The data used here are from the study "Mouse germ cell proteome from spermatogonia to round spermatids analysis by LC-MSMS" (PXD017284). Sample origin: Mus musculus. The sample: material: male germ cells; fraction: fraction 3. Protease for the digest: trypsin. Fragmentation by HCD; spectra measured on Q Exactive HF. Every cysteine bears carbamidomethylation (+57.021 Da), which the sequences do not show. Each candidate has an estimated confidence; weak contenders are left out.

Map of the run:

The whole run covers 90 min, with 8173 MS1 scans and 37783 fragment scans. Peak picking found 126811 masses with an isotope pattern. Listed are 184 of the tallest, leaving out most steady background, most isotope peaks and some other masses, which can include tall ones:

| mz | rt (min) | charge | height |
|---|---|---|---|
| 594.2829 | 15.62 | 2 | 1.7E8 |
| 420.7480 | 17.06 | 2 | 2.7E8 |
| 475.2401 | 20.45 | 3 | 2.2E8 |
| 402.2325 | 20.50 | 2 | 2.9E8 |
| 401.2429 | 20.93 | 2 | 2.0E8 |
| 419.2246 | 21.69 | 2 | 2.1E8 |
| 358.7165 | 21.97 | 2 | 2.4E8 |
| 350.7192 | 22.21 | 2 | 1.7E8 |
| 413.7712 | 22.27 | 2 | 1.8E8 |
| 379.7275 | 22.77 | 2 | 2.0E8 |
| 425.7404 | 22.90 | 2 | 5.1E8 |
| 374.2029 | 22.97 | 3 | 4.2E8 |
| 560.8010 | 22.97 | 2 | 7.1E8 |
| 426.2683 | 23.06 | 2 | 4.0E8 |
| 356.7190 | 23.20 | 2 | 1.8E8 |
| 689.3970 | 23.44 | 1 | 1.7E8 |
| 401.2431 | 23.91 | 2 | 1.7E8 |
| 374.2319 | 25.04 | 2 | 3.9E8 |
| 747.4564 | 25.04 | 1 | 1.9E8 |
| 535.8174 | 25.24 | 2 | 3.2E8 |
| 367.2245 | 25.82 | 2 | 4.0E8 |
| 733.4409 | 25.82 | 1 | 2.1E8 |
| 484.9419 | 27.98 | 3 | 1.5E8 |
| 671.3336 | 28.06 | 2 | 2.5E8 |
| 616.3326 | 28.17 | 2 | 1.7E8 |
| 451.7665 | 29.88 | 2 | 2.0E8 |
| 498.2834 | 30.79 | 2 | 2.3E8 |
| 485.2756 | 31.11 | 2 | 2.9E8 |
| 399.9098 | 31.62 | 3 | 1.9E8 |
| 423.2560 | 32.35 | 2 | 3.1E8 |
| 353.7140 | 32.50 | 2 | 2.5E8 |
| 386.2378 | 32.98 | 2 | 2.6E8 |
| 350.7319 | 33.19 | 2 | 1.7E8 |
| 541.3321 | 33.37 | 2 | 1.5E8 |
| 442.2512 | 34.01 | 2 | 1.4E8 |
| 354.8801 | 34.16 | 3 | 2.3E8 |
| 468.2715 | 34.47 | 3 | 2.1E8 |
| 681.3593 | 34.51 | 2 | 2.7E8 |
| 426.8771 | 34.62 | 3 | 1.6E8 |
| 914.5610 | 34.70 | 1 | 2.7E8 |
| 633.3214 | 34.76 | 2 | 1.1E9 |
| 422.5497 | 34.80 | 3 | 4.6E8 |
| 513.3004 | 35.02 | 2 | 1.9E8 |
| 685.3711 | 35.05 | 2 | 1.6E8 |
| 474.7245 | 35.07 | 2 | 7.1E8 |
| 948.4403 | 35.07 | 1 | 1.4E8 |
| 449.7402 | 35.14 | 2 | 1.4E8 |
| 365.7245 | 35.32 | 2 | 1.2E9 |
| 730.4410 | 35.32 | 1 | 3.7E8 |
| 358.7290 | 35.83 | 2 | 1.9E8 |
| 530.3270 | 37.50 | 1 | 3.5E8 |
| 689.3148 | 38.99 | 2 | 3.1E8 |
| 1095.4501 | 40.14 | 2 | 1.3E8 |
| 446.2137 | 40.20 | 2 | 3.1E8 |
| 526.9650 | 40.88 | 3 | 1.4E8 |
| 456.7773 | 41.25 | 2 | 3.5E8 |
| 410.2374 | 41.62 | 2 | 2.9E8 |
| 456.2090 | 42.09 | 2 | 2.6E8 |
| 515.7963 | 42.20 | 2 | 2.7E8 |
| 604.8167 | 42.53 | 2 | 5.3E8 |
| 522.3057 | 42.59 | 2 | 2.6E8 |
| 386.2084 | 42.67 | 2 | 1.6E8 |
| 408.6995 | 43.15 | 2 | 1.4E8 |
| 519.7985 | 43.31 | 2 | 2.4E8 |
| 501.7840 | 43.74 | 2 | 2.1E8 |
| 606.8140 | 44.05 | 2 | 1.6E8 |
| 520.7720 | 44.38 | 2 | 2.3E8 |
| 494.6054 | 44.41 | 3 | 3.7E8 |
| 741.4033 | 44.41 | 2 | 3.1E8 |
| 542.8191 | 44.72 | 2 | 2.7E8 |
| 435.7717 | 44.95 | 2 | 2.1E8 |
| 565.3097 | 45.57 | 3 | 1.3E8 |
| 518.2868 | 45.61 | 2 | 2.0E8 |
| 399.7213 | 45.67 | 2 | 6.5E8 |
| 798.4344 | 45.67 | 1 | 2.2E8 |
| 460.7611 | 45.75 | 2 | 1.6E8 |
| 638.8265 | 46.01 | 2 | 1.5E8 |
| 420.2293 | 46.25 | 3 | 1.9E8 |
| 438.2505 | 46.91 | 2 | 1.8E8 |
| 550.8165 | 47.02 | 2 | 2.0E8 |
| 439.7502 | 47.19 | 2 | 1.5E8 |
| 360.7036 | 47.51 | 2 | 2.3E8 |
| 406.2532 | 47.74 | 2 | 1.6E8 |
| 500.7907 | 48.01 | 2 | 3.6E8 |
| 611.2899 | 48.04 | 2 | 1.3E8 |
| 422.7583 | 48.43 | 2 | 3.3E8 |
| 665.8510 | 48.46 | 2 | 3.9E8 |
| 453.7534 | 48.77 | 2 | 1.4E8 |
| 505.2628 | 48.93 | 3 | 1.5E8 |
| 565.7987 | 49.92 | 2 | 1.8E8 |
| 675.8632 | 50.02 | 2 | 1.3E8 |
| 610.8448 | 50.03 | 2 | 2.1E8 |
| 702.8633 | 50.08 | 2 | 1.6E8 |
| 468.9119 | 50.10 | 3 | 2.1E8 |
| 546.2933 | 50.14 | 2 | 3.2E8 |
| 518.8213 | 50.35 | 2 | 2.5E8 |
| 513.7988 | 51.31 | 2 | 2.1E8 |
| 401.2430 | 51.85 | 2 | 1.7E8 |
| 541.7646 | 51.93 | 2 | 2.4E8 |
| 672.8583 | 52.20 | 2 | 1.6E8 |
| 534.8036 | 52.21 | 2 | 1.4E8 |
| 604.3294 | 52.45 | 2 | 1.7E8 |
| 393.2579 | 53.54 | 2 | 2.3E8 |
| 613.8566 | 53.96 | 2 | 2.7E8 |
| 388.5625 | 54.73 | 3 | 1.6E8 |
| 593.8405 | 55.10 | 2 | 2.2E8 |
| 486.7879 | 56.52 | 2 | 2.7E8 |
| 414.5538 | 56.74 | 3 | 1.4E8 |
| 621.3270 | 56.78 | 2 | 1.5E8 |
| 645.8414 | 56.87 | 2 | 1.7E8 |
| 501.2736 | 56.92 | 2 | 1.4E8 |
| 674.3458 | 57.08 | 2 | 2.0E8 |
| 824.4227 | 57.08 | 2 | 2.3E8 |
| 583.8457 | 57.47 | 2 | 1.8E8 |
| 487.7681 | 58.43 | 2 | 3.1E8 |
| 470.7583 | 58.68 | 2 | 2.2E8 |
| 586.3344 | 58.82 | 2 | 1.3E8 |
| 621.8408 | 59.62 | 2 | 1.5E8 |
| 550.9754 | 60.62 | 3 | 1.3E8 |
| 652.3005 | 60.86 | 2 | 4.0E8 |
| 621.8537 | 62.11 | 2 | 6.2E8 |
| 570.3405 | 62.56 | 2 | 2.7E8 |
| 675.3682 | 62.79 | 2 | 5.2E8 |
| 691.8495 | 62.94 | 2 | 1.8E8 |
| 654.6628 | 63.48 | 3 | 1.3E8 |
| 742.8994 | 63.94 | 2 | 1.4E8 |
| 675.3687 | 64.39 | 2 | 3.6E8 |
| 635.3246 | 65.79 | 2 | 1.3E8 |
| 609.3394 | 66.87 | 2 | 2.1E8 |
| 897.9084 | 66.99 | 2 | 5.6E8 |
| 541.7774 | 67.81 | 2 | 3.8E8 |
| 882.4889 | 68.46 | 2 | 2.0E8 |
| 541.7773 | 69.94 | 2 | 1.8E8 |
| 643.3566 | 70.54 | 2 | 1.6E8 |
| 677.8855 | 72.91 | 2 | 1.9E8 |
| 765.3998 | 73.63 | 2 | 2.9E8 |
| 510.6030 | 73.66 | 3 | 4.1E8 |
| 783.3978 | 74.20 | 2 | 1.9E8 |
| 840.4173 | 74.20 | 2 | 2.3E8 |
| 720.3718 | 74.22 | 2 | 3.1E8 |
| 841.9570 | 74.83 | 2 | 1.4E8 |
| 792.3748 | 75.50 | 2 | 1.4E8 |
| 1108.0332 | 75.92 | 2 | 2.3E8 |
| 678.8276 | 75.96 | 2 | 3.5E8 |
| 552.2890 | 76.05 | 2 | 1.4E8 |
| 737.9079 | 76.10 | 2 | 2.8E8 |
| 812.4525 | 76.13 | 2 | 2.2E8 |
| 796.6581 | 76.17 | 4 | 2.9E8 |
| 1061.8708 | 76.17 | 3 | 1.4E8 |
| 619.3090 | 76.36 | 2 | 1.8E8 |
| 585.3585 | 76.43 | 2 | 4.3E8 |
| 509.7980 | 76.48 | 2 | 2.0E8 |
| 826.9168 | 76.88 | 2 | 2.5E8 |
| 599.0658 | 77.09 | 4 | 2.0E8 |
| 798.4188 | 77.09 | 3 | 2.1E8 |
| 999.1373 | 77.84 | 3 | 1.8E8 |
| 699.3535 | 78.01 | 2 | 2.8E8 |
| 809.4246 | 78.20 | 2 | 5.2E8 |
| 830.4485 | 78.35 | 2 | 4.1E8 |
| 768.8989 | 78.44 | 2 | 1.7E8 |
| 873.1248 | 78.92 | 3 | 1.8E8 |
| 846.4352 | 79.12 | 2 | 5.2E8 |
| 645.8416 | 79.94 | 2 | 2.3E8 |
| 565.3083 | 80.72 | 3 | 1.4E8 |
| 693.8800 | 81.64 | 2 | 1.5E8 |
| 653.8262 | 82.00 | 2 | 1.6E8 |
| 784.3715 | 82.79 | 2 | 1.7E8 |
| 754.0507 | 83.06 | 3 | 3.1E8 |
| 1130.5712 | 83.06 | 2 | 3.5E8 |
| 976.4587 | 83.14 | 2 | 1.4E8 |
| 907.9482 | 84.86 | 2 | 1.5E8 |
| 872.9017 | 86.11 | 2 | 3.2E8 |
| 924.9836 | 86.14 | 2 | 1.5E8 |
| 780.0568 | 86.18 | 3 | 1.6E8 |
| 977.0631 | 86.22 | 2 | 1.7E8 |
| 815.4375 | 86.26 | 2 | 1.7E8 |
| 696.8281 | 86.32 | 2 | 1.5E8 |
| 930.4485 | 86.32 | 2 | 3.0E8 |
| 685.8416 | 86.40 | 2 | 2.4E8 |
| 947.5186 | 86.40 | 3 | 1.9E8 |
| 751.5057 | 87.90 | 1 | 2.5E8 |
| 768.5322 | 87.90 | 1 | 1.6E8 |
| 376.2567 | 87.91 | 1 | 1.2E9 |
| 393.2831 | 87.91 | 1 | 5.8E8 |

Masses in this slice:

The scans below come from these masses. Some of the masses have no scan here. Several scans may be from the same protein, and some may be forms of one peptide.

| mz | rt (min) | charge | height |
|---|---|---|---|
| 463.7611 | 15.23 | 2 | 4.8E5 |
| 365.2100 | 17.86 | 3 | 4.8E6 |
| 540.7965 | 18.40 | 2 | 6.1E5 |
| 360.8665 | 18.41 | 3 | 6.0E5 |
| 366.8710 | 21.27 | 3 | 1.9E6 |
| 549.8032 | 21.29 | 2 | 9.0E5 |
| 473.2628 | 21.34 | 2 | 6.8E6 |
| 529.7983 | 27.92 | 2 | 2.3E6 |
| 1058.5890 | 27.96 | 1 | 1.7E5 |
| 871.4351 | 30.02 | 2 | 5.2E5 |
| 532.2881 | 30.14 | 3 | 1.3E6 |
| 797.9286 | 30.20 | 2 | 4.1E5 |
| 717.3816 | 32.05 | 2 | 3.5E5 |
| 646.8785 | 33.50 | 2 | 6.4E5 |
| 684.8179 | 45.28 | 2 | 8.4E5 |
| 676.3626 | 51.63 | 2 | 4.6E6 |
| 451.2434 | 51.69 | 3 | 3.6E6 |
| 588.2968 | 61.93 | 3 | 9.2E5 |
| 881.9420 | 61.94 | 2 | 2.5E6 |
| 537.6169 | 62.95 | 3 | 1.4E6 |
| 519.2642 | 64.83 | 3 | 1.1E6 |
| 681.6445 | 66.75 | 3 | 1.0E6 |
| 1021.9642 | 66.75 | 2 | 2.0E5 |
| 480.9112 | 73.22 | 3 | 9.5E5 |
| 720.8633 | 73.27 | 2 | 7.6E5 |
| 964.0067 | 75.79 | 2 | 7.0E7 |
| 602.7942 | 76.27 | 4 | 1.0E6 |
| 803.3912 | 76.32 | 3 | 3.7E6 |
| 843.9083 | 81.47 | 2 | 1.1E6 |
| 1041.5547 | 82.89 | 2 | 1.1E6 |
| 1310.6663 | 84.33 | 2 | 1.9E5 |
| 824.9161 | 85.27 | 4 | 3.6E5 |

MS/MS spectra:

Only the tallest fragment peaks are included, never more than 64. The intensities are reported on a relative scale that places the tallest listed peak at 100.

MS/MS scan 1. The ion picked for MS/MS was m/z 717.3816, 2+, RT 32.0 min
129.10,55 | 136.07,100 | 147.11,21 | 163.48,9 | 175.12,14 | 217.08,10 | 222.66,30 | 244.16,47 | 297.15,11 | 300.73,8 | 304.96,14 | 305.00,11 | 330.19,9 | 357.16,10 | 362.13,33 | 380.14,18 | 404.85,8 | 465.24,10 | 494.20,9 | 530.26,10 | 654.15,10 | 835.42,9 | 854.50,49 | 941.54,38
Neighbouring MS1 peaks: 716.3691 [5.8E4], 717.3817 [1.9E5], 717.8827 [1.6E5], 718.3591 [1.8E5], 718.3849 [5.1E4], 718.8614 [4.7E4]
Peak labels: {"y1": 147.11, "y2": 244.16, "y8": 854.50, "y9": 941.54, "b2": 217.08, "b3": 380.14, "y1-H2O": 129.10, "b3-H2O": 362.13, "int PAQ": 297.15, "immonium Y": 136.07}
Best match: ESYLSPAQSVKPK
Confidence in the match: confident, 99%
From: Lysine-specific demethylase 6B (Kdm6b, Q5NCY0)

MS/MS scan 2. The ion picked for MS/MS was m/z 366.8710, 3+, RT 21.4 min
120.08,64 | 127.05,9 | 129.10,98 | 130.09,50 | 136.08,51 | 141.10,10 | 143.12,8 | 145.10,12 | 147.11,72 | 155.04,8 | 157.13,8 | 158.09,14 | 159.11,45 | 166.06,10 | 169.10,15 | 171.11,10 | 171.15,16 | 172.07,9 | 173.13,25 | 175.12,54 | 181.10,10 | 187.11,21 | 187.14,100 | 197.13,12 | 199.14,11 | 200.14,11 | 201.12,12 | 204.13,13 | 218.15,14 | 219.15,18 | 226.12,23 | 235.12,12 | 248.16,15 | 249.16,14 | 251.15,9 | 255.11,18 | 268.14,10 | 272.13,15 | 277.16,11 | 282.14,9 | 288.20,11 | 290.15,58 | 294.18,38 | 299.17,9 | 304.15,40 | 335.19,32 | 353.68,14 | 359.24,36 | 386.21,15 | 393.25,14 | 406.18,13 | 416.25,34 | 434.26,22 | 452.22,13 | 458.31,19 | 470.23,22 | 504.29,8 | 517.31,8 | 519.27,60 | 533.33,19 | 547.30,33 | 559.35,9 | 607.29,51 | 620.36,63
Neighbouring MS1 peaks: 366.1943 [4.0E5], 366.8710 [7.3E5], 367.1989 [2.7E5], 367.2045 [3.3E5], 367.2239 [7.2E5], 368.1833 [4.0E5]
Peak labels: {"y1": 147.11, "y2": 294.18, "y3": 393.25, "y3++": 197.13, "b2": 272.13, "b4": 470.23, "b5": 607.29, "b5++": 304.15, "b6++": 353.68, "y1-H2O": 129.10, "y1-NH3": 130.09, "y2-NH3": 277.16, "b2-NH3": 255.11, "b4-H2O": 452.22, "immonium F": 120.08}
Best match: DRPTHVVFK
Confidence in the match: confident, 99%
From: Inhibitor of Bruton tyrosine kinase (Ibtk, Q6ZPR6)

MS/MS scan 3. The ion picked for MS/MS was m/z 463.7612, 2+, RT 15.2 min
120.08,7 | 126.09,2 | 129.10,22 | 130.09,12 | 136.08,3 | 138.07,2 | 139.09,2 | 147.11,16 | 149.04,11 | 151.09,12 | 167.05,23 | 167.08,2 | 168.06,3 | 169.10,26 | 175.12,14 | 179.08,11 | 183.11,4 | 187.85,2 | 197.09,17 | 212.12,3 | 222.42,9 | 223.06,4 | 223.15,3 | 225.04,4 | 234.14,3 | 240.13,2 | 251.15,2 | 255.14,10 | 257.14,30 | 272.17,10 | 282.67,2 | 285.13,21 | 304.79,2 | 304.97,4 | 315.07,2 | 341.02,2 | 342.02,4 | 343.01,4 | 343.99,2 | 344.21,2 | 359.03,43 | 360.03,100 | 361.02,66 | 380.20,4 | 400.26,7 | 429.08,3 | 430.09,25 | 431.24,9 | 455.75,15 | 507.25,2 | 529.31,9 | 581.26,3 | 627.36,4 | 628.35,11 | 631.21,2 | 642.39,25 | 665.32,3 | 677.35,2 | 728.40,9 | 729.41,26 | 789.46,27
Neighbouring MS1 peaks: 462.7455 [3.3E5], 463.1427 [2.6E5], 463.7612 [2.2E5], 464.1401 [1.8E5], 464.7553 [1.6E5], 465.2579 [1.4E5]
Peak labels: {"y1": 175.12, "y2": 272.17, "y3": 400.26, "y4": 529.31, "y5": 642.39, "y6": 789.46, "b2": 285.13, "y2-NH3": 255.14, "b3-H2O": 380.20, "a2": 257.14, "immonium F": 120.08}
Best match: HFIEKPR
Confidence in the match: confident, 99%
From: Neuroblastoma amplified sequence (Nbas, E9Q411)

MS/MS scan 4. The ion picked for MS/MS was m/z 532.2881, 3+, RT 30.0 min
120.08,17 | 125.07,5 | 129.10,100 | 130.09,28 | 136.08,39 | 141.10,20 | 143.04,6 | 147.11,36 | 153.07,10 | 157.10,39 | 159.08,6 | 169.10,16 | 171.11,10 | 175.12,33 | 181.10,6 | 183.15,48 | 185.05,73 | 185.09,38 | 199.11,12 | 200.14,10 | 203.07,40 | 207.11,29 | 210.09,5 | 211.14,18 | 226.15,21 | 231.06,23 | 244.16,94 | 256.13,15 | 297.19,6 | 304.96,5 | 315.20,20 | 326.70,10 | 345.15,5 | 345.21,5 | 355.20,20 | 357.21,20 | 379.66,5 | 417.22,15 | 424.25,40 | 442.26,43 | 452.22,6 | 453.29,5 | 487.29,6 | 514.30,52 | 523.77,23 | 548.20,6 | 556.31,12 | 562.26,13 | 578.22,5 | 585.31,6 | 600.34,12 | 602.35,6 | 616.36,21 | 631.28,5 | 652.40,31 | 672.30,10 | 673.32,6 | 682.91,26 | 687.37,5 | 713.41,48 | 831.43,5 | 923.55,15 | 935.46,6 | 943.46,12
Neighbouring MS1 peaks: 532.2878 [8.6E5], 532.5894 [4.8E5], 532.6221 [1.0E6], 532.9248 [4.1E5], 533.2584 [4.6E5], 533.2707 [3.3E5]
Peak labels: {"y1": 147.11, "y2": 244.16, "y3": 345.21, "y4": 442.26, "y6": 652.40, "y6++": 326.70, "y12++": 682.91, "b2": 231.06, "b8": 943.46, "y1-H2O": 129.10, "y1-NH3": 130.09, "y2-H2O": 226.15, "y4-H2O": 424.25, "a2": 203.07, "int PAK": 297.19, "int PYR": 417.22, "int RPAK": 453.29, "int PYRPA": 585.31, "int PYRPAK": 713.41, "immonium Y": 136.08}
Best match: DDPYRPAKPIPTPK
Confidence in the match: fairly confident, 90%
From: Serine/threonine-protein kinase RIO3 (Riok3, Q9DBU3)

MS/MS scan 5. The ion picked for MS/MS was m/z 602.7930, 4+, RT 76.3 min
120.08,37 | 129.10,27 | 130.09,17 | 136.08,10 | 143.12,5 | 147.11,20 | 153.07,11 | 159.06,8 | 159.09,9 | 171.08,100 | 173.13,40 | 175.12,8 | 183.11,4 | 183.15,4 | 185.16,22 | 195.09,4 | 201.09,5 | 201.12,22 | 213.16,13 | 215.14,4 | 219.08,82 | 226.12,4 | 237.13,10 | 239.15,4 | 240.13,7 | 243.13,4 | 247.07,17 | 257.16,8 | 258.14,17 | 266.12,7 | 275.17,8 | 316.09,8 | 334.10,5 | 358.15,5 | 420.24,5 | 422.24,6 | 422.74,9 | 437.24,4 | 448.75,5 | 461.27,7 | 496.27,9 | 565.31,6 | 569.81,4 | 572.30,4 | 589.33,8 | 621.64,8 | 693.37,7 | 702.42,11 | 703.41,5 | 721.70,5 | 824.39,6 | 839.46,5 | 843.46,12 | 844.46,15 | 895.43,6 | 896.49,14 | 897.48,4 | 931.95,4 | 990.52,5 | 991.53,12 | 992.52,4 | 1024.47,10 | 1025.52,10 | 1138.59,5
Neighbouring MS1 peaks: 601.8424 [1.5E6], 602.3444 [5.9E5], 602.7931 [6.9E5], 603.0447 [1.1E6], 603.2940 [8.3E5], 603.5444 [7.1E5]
Peak labels: {"y1": 147.11, "y2": 275.17, "y4": 461.27, "y5": 589.33, "y6": 702.42, "y7": 839.46, "y7++": 420.24, "y8": 896.49, "y8++": 448.75, "y9": 1025.52, "y10++": 569.81, "y16++": 931.95, "y16+++": 621.64, "b2": 247.07, "b3": 334.10, "y1-H2O": 129.10, "y1-NH3": 130.09, "y2-H2O": 257.16, "y2-NH3": 258.14, "y5-NH3": 572.30, "b3-H2O": 316.09, "a2": 219.08}
Best match: DMSLVHQQMAELEGHLQSVQK
Confidence in the match: confident, 99%
From: Golgin subfamily A member 3 (Golga3, P55937)

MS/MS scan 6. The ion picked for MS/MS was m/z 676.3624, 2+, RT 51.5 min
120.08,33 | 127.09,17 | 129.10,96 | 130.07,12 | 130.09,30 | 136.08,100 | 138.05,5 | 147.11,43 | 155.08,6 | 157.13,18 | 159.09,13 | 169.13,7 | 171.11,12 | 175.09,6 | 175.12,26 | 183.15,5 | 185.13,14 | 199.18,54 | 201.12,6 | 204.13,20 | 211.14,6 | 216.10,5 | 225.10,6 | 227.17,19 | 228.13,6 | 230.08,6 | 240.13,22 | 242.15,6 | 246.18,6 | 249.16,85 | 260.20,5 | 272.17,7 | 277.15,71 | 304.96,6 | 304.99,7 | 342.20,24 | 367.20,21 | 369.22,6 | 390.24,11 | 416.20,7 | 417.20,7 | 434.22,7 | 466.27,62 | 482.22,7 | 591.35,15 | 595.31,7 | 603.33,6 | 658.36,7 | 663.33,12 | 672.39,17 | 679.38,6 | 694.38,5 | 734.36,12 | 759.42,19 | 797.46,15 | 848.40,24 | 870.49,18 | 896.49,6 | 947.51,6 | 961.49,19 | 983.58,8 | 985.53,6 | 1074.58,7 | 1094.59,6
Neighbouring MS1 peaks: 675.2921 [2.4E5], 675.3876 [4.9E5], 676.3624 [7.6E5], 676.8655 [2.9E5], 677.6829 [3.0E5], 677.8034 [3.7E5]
Peak labels: {"y1": 147.11, "y2": 204.13, "y3": 367.20, "y4": 482.22, "y5": 595.31, "y6": 694.38, "y9": 947.51, "y10": 1094.59, "b6": 658.36, "b9": 985.53, "y1-H2O": 129.10, "y1-NH3": 130.09, "b2-H2O": 240.13, "immonium F": 120.08, "immonium Y": 136.08}
Best match: KEFGPVVIDYGK
Confidence in the match: confident, 99%
From: Cytoplasmic dynein 1 heavy chain 1 (Dync1h1, Q9JHU4)

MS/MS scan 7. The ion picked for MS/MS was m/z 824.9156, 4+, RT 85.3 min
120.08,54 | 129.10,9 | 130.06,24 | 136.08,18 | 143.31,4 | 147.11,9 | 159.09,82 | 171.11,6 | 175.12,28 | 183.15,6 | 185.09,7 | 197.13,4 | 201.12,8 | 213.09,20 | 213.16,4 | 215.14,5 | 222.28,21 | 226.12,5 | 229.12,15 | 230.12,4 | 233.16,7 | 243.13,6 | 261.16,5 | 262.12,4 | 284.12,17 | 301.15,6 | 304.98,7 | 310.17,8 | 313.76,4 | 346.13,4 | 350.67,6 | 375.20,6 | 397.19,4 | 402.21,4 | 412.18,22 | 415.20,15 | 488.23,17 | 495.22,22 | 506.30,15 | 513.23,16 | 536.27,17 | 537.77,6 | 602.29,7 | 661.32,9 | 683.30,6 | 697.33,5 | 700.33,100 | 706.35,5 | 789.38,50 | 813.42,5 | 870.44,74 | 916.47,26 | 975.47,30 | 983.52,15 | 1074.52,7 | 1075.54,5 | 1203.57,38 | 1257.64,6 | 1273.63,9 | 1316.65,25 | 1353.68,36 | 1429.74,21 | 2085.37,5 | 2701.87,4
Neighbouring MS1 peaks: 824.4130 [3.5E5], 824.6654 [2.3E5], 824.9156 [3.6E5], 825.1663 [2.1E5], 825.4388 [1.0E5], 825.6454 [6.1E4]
Peak labels: {"y1": 175.12, "y3": 375.20, "y6": 700.33, "y6++": 350.67, "y7": 813.42, "y8": 870.44, "y9": 983.52, "y12": 1353.68, "b3": 415.20, "b5": 661.32, "b6": 789.38, "b7": 975.47, "b7++": 488.23, "b8": 1074.52, "b8++": 537.77, "b9": 1203.57, "b9++": 602.29, "b10": 1316.65, "b11": 1429.74, "y6-NH3": 683.30, "int LG": 171.11, "int PS": 185.09, "int VE-CO": 201.12, "int PD": 213.09, "int EL-CO": 215.14, "int VE": 229.12, "int EL": 243.13, "int PDA": 284.12, "int AQT": 301.15, "int PDAQ": 412.18, "int PDAQT": 513.23, "immonium F": 120.08, "immonium W": 159.09}
Best match: REEFVQWVELLPDAQTPSWLGLPNNAER selected as M+2
Confidence in the match: confident, 99%
From: Cytoplasmic dynein 1 heavy chain 1 (Dync1h1, Q9JHU4)

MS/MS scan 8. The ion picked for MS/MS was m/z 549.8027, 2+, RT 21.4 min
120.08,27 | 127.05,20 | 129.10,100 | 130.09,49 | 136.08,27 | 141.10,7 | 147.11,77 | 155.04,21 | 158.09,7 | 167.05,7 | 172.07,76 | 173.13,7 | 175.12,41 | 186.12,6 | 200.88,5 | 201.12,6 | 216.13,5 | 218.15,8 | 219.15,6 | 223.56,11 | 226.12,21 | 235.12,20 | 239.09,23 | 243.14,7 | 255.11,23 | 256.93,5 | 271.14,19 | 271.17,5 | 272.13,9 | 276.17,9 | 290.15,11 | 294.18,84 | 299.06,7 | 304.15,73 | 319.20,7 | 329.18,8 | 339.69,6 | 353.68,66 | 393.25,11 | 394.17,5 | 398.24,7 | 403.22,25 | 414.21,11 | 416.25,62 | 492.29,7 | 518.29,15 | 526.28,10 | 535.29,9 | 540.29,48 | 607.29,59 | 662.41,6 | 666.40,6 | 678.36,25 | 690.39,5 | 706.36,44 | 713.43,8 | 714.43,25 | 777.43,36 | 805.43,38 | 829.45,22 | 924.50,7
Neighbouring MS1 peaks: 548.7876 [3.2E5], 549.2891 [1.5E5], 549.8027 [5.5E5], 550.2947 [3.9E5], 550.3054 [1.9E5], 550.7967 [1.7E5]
Same neutral mass as scan 2, in a different charge state and at about the same time. Shared peaks include that scan's b2, b5, b5++, b6++, y1, y2 and y3.
Peak labels: {"y1": 147.11, "y2": 294.18, "y3": 393.25, "y8++": 492.29, "b2": 272.13, "b5": 607.29, "b5++": 304.15, "b6": 706.36, "b6++": 353.68, "b7": 805.43, "b7++": 403.22, "y1-H2O": 129.10, "y1-NH3": 130.09, "y2-H2O": 276.17, "b2-NH3": 255.11, "a6": 678.36, "a7": 777.43, "immonium F": 120.08}
Best match: DRPTHVVFK
Confidence in the match: confident, 99%
From: Inhibitor of Bruton tyrosine kinase (Ibtk, Q6ZPR6)
Likely also present: GNVYIHPTAK [z=2] - b2 172.07, y2 218.15, b3 271.14, y3 319.20, y4 416.25, y7 829.45

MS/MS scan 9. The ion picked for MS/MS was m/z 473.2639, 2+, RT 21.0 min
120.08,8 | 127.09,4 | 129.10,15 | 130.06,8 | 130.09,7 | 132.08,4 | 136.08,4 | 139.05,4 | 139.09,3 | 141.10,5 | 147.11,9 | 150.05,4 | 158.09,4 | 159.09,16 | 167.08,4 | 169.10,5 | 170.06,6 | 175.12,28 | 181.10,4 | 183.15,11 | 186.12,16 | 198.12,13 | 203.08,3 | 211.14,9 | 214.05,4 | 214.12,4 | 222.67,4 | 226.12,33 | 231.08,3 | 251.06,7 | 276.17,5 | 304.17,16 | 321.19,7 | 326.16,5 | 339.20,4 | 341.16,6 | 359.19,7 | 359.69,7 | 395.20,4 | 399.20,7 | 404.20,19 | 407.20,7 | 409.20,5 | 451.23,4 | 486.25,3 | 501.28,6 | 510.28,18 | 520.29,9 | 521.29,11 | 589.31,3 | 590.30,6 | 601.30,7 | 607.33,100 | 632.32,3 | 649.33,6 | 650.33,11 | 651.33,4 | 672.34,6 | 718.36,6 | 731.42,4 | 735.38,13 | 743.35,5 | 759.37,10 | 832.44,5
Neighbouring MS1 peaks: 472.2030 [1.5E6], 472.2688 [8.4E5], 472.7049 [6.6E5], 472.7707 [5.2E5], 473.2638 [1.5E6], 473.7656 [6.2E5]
Peak labels: {"y1": 175.12, "y4": 510.28, "y5": 607.33, "y5++": 304.17, "y6": 735.38, "y7": 832.44, "b2": 211.14, "b3": 339.20, "y1-NH3": 158.09, "y5-H2O": 589.31, "y5-NH3": 590.30, "y6-NH3": 718.36, "y6-H2O++": 359.19, "y6-NH3++": 359.69, "b3-H2O": 321.19, "a2": 183.15, "int PQ-CO": 198.12, "int PQ": 226.12}
Best match: LPQPPTHR
Confidence in the match: confident, 99%
From: Cytoplasmic dynein 1 heavy chain 1 (Dync1h1, Q9JHU4)

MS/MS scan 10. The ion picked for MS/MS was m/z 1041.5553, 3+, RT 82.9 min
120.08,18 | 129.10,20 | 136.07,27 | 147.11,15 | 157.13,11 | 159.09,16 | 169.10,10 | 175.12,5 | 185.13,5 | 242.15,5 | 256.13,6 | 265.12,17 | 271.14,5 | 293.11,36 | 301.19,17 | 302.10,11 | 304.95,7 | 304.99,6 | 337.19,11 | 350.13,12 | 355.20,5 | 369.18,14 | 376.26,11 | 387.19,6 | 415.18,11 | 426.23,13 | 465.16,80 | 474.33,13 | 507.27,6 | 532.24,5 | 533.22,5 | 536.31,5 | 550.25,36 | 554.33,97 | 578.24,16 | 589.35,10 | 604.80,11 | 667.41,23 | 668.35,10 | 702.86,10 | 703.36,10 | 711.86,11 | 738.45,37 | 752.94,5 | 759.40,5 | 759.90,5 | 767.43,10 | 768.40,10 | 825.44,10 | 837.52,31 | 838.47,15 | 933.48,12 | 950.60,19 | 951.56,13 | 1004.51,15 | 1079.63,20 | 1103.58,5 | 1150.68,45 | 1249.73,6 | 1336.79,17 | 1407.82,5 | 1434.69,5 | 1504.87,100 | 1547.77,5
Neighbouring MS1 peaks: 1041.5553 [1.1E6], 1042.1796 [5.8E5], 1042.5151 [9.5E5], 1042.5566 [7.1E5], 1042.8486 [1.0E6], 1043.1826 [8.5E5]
Peak labels: {"y1": 147.11, "y3": 301.19, "y6": 554.33, "y7": 667.41, "y8": 738.45, "y9": 837.52, "y10": 950.60, "y11": 1079.63, "y12": 1150.68, "y14": 1336.79, "y15": 1407.82, "y16": 1504.87, "y16++": 752.94, "y1-H2O": 129.10, "int AI-CO": 157.13, "int PA": 169.10, "int AI": 185.13, "int PAS": 256.13, "int YE-CO": 265.12, "int YE": 293.11, "int EGD": 302.10, "int YEG": 350.13, "int PASV": 355.20, "int SVAE": 387.19, "int EGDI": 415.18, "int PASVA": 426.23, "int YEGD": 465.16, "immonium Y": 136.07}
Best match: QTTAILQ[+0.9840]QRYEGDIPASVAELVALPGVGPK
Confidence in the match: doubtful, 35%
Other possibilities: QTTAILQQ[+0.9840]RYEGDIPASVAELVALPGVGPK, doubtful, 30%; Q[+0.9840]TTAILQQRYEGDIPASVAELVALPGVGPK, doubtful, 20%
From: Endonuclease III-like protein 1 (Nthl1, O35980)

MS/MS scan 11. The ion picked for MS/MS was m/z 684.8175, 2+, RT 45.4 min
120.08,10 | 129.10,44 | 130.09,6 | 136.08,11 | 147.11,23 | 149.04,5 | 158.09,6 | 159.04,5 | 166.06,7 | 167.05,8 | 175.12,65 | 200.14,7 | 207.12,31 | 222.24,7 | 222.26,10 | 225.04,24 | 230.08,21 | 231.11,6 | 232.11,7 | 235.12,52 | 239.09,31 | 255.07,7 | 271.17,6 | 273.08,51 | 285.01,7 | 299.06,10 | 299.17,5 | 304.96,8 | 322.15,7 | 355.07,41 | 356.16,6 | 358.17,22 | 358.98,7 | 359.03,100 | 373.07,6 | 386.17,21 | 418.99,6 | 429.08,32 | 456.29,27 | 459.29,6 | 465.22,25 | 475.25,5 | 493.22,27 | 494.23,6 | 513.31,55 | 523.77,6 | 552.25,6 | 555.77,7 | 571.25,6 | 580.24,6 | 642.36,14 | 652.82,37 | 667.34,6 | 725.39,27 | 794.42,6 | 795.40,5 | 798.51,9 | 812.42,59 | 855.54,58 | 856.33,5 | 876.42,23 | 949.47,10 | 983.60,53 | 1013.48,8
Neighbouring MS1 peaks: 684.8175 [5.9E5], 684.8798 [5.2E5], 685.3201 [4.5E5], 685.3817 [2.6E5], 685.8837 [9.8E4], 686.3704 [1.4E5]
Peak labels: {"y1": 175.12, "y4": 513.31, "y5": 642.36, "y7": 876.42, "y8": 1013.48, "y9++": 555.77, "b3": 356.16, "b4": 493.22, "b5": 580.24, "b7": 856.33, "y1-NH3": 158.09, "y2-NH3": 271.17, "y6-CH4SO": 725.39, "y7-CH4SO": 812.42, "y9-CH4SO++": 523.77, "a2": 231.11, "a4": 465.22, "a5": 552.25, "precursor-CH4SO++": 652.82, "immonium F": 120.08}
Best match: [-17.0265]-QFPHSM[+15.9949]EPQLR
Confidence in the match: confident, 99%
From: mRNA turnover protein 4 homolog (Mrto4, Q9D0I8)

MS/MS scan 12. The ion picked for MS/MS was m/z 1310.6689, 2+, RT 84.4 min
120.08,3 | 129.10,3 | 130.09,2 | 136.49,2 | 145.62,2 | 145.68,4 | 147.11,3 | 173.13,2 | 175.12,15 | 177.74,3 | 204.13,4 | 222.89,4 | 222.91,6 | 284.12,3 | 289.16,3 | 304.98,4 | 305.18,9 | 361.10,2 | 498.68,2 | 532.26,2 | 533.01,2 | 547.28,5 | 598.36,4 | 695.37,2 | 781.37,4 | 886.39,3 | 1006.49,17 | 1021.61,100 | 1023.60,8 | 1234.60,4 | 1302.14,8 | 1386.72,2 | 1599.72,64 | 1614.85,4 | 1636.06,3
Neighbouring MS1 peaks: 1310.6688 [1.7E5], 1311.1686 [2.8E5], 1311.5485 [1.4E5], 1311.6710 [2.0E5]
Peak labels: {"y1": 175.12, "y2": 289.16, "y5": 598.36, "y9": 1021.61, "y12": 1386.72, "y14": 1614.85, "b9": 1006.49, "b11": 1234.60, "b14": 1599.72, "y6-NH3": 695.37, "precursor-NH3++": 1302.14, "immonium F": 120.08}
Best match: FGNPLLVQDVESYDPVLNPVLNR and a sodium ion in place of a proton (+21.982 Da), position not fixed by the fragments
Confidence in the match: tentative, 40%
From: Cytoplasmic dynein 1 heavy chain 1 (Dync1h1, Q9JHU4), if the peptide is right

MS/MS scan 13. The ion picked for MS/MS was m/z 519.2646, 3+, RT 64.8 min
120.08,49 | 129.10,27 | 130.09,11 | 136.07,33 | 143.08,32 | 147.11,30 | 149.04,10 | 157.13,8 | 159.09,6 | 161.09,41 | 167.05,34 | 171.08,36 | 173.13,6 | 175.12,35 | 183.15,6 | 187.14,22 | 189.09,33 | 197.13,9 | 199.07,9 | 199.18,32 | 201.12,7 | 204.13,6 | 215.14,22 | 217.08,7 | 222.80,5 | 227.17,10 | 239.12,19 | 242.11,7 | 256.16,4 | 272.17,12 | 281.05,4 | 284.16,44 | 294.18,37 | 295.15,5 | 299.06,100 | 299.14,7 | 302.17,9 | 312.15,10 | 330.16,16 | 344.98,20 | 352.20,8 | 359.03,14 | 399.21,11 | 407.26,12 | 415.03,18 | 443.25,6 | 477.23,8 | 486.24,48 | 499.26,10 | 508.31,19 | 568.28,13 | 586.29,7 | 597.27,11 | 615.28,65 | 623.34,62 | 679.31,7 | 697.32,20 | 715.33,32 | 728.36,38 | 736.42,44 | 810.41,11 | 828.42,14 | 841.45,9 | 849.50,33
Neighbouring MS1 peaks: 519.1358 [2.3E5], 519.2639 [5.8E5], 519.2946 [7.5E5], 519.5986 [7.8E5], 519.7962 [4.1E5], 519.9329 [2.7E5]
Peak labels: {"y1": 175.12, "y3": 399.21, "y4": 486.24, "y5": 615.28, "y6": 728.36, "y7": 841.45, "b2": 239.12, "b3": 352.20, "b4": 499.26, "b5": 586.29, "b6": 715.33, "b7": 828.42, "y2-NH3": 295.15, "y5-H2O": 597.27, "y5-H2O++": 299.14, "y8-NH3++": 477.23, "b5-H2O": 568.28, "b6-H2O": 697.32, "b7-H2O": 810.41, "int SEL-H2O": 312.15, "int SEL": 330.16, "int SELL": 443.25, "immonium F": 120.08}
Best match: HTLFSELLESSHR
Confidence in the match: confident, 99%
From: Neuroblastoma amplified sequence (Nbas, E9Q411)

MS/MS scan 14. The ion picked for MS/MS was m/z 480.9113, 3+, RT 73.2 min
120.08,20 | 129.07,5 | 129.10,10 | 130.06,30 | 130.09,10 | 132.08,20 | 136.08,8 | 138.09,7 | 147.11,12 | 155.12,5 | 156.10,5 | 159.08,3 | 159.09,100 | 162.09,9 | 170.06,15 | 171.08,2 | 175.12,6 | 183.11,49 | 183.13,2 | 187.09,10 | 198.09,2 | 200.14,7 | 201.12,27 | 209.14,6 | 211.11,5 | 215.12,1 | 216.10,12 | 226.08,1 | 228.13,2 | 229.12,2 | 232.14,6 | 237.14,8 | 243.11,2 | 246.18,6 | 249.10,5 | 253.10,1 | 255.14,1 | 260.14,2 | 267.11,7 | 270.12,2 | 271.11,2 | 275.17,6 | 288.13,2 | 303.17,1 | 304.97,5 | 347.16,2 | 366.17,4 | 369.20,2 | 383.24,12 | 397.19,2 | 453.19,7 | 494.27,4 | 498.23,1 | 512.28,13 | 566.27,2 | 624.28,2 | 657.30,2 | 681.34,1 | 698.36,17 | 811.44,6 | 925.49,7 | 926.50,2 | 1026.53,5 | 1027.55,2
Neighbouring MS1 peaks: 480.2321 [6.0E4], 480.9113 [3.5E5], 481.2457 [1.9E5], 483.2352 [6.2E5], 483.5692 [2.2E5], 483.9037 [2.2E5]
Peak labels: {"y1": 147.11, "y2": 246.18, "y3": 383.24, "y4": 512.28, "y5": 698.36, "y6": 811.44, "y7": 925.49, "y8": 1026.53, "b2": 229.12, "y1-H2O": 129.10, "y1-NH3": 130.09, "y4-H2O": 494.27, "y5-NH3": 681.34, "b2-H2O": 211.11, "b3-H2O": 397.19, "b4-H2O": 498.23, "a2": 201.12, "int TN-H2O": 198.09, "int NL-CO": 200.14, "int HV-CO": 209.14, "int TN": 216.10, "int NL": 228.13, "int HV": 237.14, "int EH-H2O": 249.10, "int WT-CO": 260.14, "int EH": 267.11, "int WT-H2O": 270.12, "int WT": 288.13, "int EHV": 366.17, "int WEH": 453.19, "int LWEH": 566.27, "immonium W": 159.09}
Best match: EVWTNLWEHVK
Confidence in the match: confident, 99%
From: E3 ubiquitin-protein ligase RNF213 (Rnf213, E9Q555)

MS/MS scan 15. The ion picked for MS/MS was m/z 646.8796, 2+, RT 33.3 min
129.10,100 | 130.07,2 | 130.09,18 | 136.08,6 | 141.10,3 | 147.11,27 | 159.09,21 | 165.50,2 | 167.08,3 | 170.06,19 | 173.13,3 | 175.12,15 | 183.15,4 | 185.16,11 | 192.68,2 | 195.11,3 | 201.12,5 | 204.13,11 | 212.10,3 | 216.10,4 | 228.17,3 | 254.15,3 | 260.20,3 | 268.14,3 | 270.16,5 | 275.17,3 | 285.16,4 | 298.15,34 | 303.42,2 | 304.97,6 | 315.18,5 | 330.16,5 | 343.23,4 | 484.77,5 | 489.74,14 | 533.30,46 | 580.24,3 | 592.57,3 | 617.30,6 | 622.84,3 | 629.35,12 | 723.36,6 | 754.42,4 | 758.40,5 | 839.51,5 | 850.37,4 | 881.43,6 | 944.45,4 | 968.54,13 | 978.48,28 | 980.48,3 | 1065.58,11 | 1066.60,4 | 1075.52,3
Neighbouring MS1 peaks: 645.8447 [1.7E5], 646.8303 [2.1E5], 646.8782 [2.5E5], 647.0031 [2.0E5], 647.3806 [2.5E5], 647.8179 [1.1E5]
Peak labels: {"y1": 147.11, "y3": 343.23, "y8": 758.40, "y10": 968.54, "y10++": 484.77, "y11": 1065.58, "y11++": 533.30, "b2": 228.17, "y1-H2O": 129.10, "y1-NH3": 130.09}
Best match: KVPPIDAAASPVK
Confidence in the match: fairly confident, 90%
From: E3 ubiquitin-protein ligase RNF213 (Rnf213, E9Q555)

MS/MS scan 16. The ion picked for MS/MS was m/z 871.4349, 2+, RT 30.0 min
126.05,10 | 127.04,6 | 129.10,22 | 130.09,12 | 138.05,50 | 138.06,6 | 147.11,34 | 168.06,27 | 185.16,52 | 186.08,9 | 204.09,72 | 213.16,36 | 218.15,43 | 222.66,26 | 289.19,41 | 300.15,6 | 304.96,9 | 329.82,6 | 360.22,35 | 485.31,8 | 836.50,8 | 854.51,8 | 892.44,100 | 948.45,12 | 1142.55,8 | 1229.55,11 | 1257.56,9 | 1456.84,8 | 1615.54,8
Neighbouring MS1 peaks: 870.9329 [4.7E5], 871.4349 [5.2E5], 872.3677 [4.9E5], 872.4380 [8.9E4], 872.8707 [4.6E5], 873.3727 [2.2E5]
Peak labels: {"y1": 147.11, "y2": 218.15, "y3": 289.19, "y4": 360.22, "y9": 948.45, "y11": 1142.55, "y12": 1229.55, "b2": 213.16, "y1-H2O": 129.10, "y1-NH3": 130.09, "a2": 185.16, "int EGL": 300.15}
Best match: LVEGLSGHNCSQVAAAK selected as M+1
Confidence in the match: confident, 99%
From: Inhibitor of Bruton tyrosine kinase (Ibtk, Q6ZPR6)

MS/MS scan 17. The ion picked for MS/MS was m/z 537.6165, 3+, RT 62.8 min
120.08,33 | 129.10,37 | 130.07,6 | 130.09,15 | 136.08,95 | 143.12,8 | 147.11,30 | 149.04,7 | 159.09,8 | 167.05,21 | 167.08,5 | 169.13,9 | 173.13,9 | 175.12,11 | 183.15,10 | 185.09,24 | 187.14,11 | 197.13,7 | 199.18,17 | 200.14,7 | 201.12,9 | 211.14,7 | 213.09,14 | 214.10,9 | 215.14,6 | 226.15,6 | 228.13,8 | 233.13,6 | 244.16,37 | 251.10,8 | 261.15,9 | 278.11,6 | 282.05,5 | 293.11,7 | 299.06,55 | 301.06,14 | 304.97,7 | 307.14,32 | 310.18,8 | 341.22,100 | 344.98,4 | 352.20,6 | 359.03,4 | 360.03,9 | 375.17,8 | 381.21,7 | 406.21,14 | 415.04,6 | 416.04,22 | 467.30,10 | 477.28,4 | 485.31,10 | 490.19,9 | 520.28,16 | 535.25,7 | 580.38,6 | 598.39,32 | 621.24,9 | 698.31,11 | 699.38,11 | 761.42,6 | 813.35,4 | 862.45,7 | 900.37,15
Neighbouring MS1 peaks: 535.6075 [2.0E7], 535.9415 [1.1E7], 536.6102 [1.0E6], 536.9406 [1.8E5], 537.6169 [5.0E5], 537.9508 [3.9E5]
Peak labels: {"y1": 147.11, "y2": 307.14, "y3": 406.21, "y4": 535.25, "y5": 698.31, "y6": 813.35, "y7": 900.37, "b5": 485.31, "b6": 598.39, "y1-H2O": 129.10, "y1-NH3": 130.09, "b5-H2O": 467.30, "b6-H2O": 580.38, "immonium Y": 136.08}
Best match: KGVVTLLSDYEVCK
Confidence in the match: confident, 99%
From: mRNA turnover protein 4 homolog (Mrto4, Q9D0I8)

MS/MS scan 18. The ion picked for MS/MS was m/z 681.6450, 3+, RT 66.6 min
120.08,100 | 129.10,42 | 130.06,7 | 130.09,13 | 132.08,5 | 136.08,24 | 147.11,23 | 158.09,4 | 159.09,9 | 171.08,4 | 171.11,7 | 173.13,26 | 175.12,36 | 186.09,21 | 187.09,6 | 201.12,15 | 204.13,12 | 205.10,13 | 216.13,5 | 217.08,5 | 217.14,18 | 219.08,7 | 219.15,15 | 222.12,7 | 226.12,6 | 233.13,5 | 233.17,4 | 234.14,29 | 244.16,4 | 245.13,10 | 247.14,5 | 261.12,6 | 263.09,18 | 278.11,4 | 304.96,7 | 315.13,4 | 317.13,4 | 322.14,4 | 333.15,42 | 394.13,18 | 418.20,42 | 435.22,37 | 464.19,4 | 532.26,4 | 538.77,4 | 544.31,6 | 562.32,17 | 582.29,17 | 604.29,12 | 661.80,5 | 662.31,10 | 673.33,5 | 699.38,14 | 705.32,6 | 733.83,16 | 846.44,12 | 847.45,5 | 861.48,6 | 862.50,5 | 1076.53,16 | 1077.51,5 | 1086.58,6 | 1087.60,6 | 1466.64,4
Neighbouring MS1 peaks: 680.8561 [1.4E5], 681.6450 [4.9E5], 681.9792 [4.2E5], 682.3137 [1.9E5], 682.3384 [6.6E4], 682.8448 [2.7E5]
Peak labels: {"y1": 147.11, "y2": 234.14, "y5": 562.32, "y6": 699.38, "y7": 846.44, "y9": 1076.53, "y9++": 538.77, "y10++": 604.29, "y11++": 661.80, "y12++": 705.32, "y13": 1466.64, "y13++": 733.83, "b2": 205.10, "b3": 333.15, "b4": 464.19, "y1-H2O": 129.10, "y1-NH3": 130.09, "y2-H2O": 216.13, "y5-H2O": 544.31, "b2-H2O": 187.09, "int GQ-CO": 158.09, "int LG": 171.11, "int IS-CO": 173.13, "int GQ": 186.09, "int IS": 201.12, "int ML-CO": 217.14, "int ML": 245.13, "int GQM": 317.13, "immonium F": 120.08}
Best match: FGQMLGSN[+0.9840]MTEFHSQISK
Confidence in the match: confident, 98%
From: Cytoplasmic dynein 1 heavy chain 1 (Dync1h1, Q9JHU4)

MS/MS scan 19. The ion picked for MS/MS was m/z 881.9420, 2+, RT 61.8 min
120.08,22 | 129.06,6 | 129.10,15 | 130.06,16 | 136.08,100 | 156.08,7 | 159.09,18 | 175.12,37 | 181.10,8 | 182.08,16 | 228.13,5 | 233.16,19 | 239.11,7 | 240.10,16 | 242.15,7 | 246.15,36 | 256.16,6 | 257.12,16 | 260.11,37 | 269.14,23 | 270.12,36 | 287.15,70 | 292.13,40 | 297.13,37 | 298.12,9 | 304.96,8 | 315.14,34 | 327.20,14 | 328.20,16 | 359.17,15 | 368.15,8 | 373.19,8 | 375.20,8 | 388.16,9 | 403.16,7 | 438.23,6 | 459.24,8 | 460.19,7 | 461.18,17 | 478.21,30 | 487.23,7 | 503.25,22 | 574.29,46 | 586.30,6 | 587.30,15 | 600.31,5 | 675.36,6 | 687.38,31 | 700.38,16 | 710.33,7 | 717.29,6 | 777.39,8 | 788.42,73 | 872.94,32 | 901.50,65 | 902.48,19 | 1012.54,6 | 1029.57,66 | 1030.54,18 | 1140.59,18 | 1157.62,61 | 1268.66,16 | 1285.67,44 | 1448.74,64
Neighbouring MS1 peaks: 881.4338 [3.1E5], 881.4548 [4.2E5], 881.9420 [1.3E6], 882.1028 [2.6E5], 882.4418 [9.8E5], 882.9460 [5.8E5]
Peak labels: {"y1": 175.12, "y2": 246.15, "y3": 375.20, "y4": 503.25, "y5": 574.29, "y6": 687.38, "y7": 788.42, "y8": 901.50, "y9": 1029.57, "y10": 1157.62, "y11": 1285.67, "y12": 1448.74, "b2": 315.14, "b3": 478.21, "y9-NH3": 1012.54, "y10-NH3": 1140.59, "y11-NH3": 1268.66, "b2-H2O": 297.13, "b2-NH3": 298.12, "b3-H2O": 460.19, "b3-NH3": 461.18, "b5-NH3": 717.29, "a2": 287.15, "precursor-H2O++": 872.94, "int QL": 242.15, "int QQ": 257.12, "int YQ": 292.13, "immonium Y": 136.08, "immonium W": 159.09}
Best match: QWYQQQLTLAQEAR
Confidence in the match: confident, 99%
From: Golgin subfamily A member 3 (Golga3, P55937)

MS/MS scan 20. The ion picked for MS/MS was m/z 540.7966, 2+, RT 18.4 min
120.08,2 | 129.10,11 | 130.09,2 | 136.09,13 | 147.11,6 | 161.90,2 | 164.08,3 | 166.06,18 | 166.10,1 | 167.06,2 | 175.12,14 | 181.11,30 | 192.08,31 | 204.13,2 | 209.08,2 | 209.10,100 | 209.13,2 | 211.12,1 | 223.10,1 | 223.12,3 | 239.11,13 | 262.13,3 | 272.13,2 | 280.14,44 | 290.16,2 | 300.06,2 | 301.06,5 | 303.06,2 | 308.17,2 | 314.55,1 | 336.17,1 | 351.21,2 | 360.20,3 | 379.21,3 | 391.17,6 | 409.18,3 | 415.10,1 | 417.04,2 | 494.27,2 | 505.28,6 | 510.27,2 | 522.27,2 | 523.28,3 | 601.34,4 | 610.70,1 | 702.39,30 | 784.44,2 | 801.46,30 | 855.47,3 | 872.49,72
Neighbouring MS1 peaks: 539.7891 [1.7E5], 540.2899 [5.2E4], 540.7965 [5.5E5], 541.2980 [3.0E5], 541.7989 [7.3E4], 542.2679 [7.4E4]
Peak labels: {"y1": 175.12, "y5": 702.39, "y7": 872.49, "y8++": 505.28, "b2": 209.10, "b3": 308.17, "b4": 379.21, "y7-NH3": 855.47, "b3-H2O": 290.16, "a2": 181.11, "a4": 351.21}
Best match: AHVAELERR
Confidence in the match: confident, 99%
From: Chondroitin sulfate synthase 2 (Chpf, Q6IQX7)

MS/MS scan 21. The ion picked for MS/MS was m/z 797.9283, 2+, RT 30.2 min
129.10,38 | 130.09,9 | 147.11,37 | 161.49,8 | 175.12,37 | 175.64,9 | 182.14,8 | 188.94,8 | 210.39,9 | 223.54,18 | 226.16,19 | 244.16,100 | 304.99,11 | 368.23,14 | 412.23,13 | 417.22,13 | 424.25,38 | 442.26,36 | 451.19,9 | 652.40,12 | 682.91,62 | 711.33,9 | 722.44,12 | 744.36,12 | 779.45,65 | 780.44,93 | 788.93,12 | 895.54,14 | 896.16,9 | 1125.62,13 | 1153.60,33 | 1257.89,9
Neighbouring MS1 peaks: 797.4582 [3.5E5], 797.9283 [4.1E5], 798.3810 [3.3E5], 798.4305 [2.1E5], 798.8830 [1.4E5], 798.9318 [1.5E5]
The same neutral mass as scan 4, in a different charge state and at about the same time. Shared peaks include scan 4's y1, y2, y4, y6 and y12++.
Peak labels: {"y1": 147.11, "y2": 244.16, "y4": 442.26, "y6": 652.40, "y12++": 682.91, "b10": 1153.60, "y1-H2O": 129.10, "y1-NH3": 130.09, "y2-H2O": 226.16, "y4-H2O": 424.25, "precursor-H2O++": 788.93, "int PYR": 417.22}
Best match: DDPYRPAKPIPTPK
Confidence in the match: fairly confident, 90%
From: Serine/threonine-protein kinase RIO3 (Riok3, Q9DBU3)

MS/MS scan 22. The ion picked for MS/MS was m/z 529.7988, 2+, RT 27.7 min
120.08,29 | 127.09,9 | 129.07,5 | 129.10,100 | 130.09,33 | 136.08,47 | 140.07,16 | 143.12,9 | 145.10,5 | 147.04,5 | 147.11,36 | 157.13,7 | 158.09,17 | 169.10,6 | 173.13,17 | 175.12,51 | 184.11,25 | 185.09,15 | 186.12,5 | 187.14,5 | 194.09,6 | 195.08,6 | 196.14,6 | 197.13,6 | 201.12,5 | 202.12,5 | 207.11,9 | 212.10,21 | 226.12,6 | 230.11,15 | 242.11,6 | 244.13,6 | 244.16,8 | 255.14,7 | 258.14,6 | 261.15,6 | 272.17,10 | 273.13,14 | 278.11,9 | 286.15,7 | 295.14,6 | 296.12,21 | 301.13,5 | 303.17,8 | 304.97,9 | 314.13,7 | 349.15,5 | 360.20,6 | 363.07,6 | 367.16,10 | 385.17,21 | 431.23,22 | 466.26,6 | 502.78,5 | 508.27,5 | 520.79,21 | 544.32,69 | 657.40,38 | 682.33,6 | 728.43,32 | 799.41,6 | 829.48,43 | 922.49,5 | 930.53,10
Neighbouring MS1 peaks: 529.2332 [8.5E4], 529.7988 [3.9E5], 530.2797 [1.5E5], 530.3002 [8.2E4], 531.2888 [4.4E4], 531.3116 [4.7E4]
Peak labels: {"y1": 175.12, "y2": 303.17, "y3": 431.23, "y4": 544.32, "y5": 657.40, "y6": 728.43, "y7": 829.48, "y8": 930.53, "b2": 230.11, "y1-NH3": 158.09, "y2-NH3": 286.15, "b2-H2O": 212.10, "b3-NH3": 314.13, "b4-NH3": 385.17, "a2": 202.12, "precursor-H2O++": 520.79}
Best match: QTTAILQQR
Confidence in the match: confident, 99%
From: Endonuclease III-like protein 1 (Nthl1, O35980)

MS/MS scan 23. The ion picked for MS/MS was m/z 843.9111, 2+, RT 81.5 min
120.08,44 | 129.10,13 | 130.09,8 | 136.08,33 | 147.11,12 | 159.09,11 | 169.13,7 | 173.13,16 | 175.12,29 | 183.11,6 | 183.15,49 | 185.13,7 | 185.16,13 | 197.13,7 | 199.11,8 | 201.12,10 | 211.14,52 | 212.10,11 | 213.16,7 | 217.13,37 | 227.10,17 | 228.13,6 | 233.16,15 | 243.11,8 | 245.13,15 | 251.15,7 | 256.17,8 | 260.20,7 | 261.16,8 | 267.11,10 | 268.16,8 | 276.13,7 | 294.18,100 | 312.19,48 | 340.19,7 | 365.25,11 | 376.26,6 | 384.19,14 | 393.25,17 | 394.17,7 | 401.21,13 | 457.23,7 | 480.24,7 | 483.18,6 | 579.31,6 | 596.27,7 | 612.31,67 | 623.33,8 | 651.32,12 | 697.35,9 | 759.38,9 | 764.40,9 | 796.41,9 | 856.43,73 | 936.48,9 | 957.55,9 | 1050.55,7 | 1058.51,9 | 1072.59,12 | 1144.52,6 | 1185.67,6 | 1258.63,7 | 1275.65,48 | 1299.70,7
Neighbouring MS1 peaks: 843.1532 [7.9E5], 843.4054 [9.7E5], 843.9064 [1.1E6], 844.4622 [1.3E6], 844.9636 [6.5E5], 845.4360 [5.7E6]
Peak labels: no ion series assigned
Best match: none found

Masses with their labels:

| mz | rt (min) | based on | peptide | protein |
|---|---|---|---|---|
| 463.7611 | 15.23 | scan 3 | HFIEKPR | Nbas |
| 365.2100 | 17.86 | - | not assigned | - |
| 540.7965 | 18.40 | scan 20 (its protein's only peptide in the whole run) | AHVAELERR | Chpf (rests on one peptide) |
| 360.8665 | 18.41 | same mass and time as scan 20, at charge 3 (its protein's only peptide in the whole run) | AHVAELERR | Chpf (rests on one peptide) |
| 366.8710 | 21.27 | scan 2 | DRPTHVVFK | Ibtk |
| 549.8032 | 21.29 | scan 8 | DRPTHVVFK | Ibtk |
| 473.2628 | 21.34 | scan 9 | LPQPPTHR | Dync1h1 |
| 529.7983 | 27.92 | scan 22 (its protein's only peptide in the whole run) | QTTAILQQR | Nthl1 (rests on one peptide) |
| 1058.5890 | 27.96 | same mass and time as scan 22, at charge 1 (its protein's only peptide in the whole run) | QTTAILQQR | Nthl1 (rests on one peptide) |
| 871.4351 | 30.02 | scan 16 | LVEGLSGHNCSQVAAAK selected as M+1 | Ibtk |
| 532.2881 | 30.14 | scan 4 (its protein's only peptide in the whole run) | DDPYRPAKPIPTPK | Riok3 (rests on one peptide) |
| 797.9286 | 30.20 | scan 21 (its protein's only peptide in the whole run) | DDPYRPAKPIPTPK | Riok3 (rests on one peptide) |
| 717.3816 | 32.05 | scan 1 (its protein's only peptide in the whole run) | ESYLSPAQSVKPK | Kdm6b (rests on one peptide) |
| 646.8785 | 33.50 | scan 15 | KVPPIDAAASPVK | Rnf213 |
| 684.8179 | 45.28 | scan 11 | [-17.0265]-QFPHSM[+15.9949]EPQLR | Mrto4 |
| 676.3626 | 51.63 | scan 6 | KEFGPVVIDYGK | Dync1h1 |
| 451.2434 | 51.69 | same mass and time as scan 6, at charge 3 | KEFGPVVIDYGK | Dync1h1 |
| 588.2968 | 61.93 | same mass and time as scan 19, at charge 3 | QWYQQQLTLAQEAR | Golga3 |
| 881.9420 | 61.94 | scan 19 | QWYQQQLTLAQEAR | Golga3 |
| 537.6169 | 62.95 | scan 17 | KGVVTLLSDYEVCK | Mrto4 |
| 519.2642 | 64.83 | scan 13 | HTLFSELLESSHR | Nbas |
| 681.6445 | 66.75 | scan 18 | FGQMLGSN[+0.9840]MTEFHSQISK | Dync1h1 |
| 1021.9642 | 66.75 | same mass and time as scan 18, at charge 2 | FGQMLGSN[+0.9840]MTEFHSQISK | Dync1h1 |
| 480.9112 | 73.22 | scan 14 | EVWTNLWEHVK | Rnf213 |
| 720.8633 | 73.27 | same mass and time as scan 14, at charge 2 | EVWTNLWEHVK | Rnf213 |
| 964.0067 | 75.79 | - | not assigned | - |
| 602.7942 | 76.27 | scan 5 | DMSLVHQQMAELEGHLQSVQK | Golga3 |
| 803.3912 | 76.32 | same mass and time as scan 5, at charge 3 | DMSLVHQQMAELEGHLQSVQK | Golga3 |
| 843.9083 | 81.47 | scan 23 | not assigned | - |
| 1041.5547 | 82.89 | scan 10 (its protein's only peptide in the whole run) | QTTAILQ[+0.9840]QRYEGDIPASVAELVALPGVGPK (uncertain) | Nthl1 (rests on one peptide) |
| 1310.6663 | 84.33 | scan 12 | FGNPLLVQDVESYDPVLNPVLNR plus a sodium ion in place of a proton (+21.982 Da), site not determined (only a guess) | Dync1h1, if the peptide is right |
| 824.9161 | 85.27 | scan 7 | REEFVQWVELLPDAQTPSWLGLPNNAER selected as M+2 | Dync1h1 |

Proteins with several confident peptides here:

- Scans 2, 8 and 16: 2 peptides of Inhibitor of Bruton tyrosine kinase (Ibtk, Q6ZPR6). These scans cover residues 129-137 and 222-238 of its 1352 residues.
- Scans 3 and 13: 2 peptides of Neuroblastoma amplified sequence (Nbas, E9Q411). These scans cover residues 1912-1918 and 2142-2154 of its 2356 residues.
- Scans 5 and 19: 2 peptides of Golgin subfamily A member 3 (Golga3, P55937). These scans cover residues 572-585 and 903-923 of its 1487 residues.
- Scans 6, 7, 9 and 18: 4 peptides of Cytoplasmic dynein 1 heavy chain 1 (Dync1h1, Q9JHU4). These scans cover residues 1098-1109, 1129-1146, 3131-3138 and 4300-4327 of its 4644 residues. Scan 12 may belong here too.
- Scans 10 and 22: 2 peptides of Endonuclease III-like protein 1 (Nthl1, O35980). These scans cover residues 179-208 of its 300 residues.
- Scans 11 and 17: 2 peptides of mRNA turnover protein 4 homolog (Mrto4, Q9D0I8). These scans cover residues 144-154 and 164-177 of its 239 residues.
- Scans 14 and 15: 2 peptides of E3 ubiquitin-protein ligase RNF213 (Rnf213, E9Q555). These scans cover residues 243-255 and 557-567 of its 5148 residues.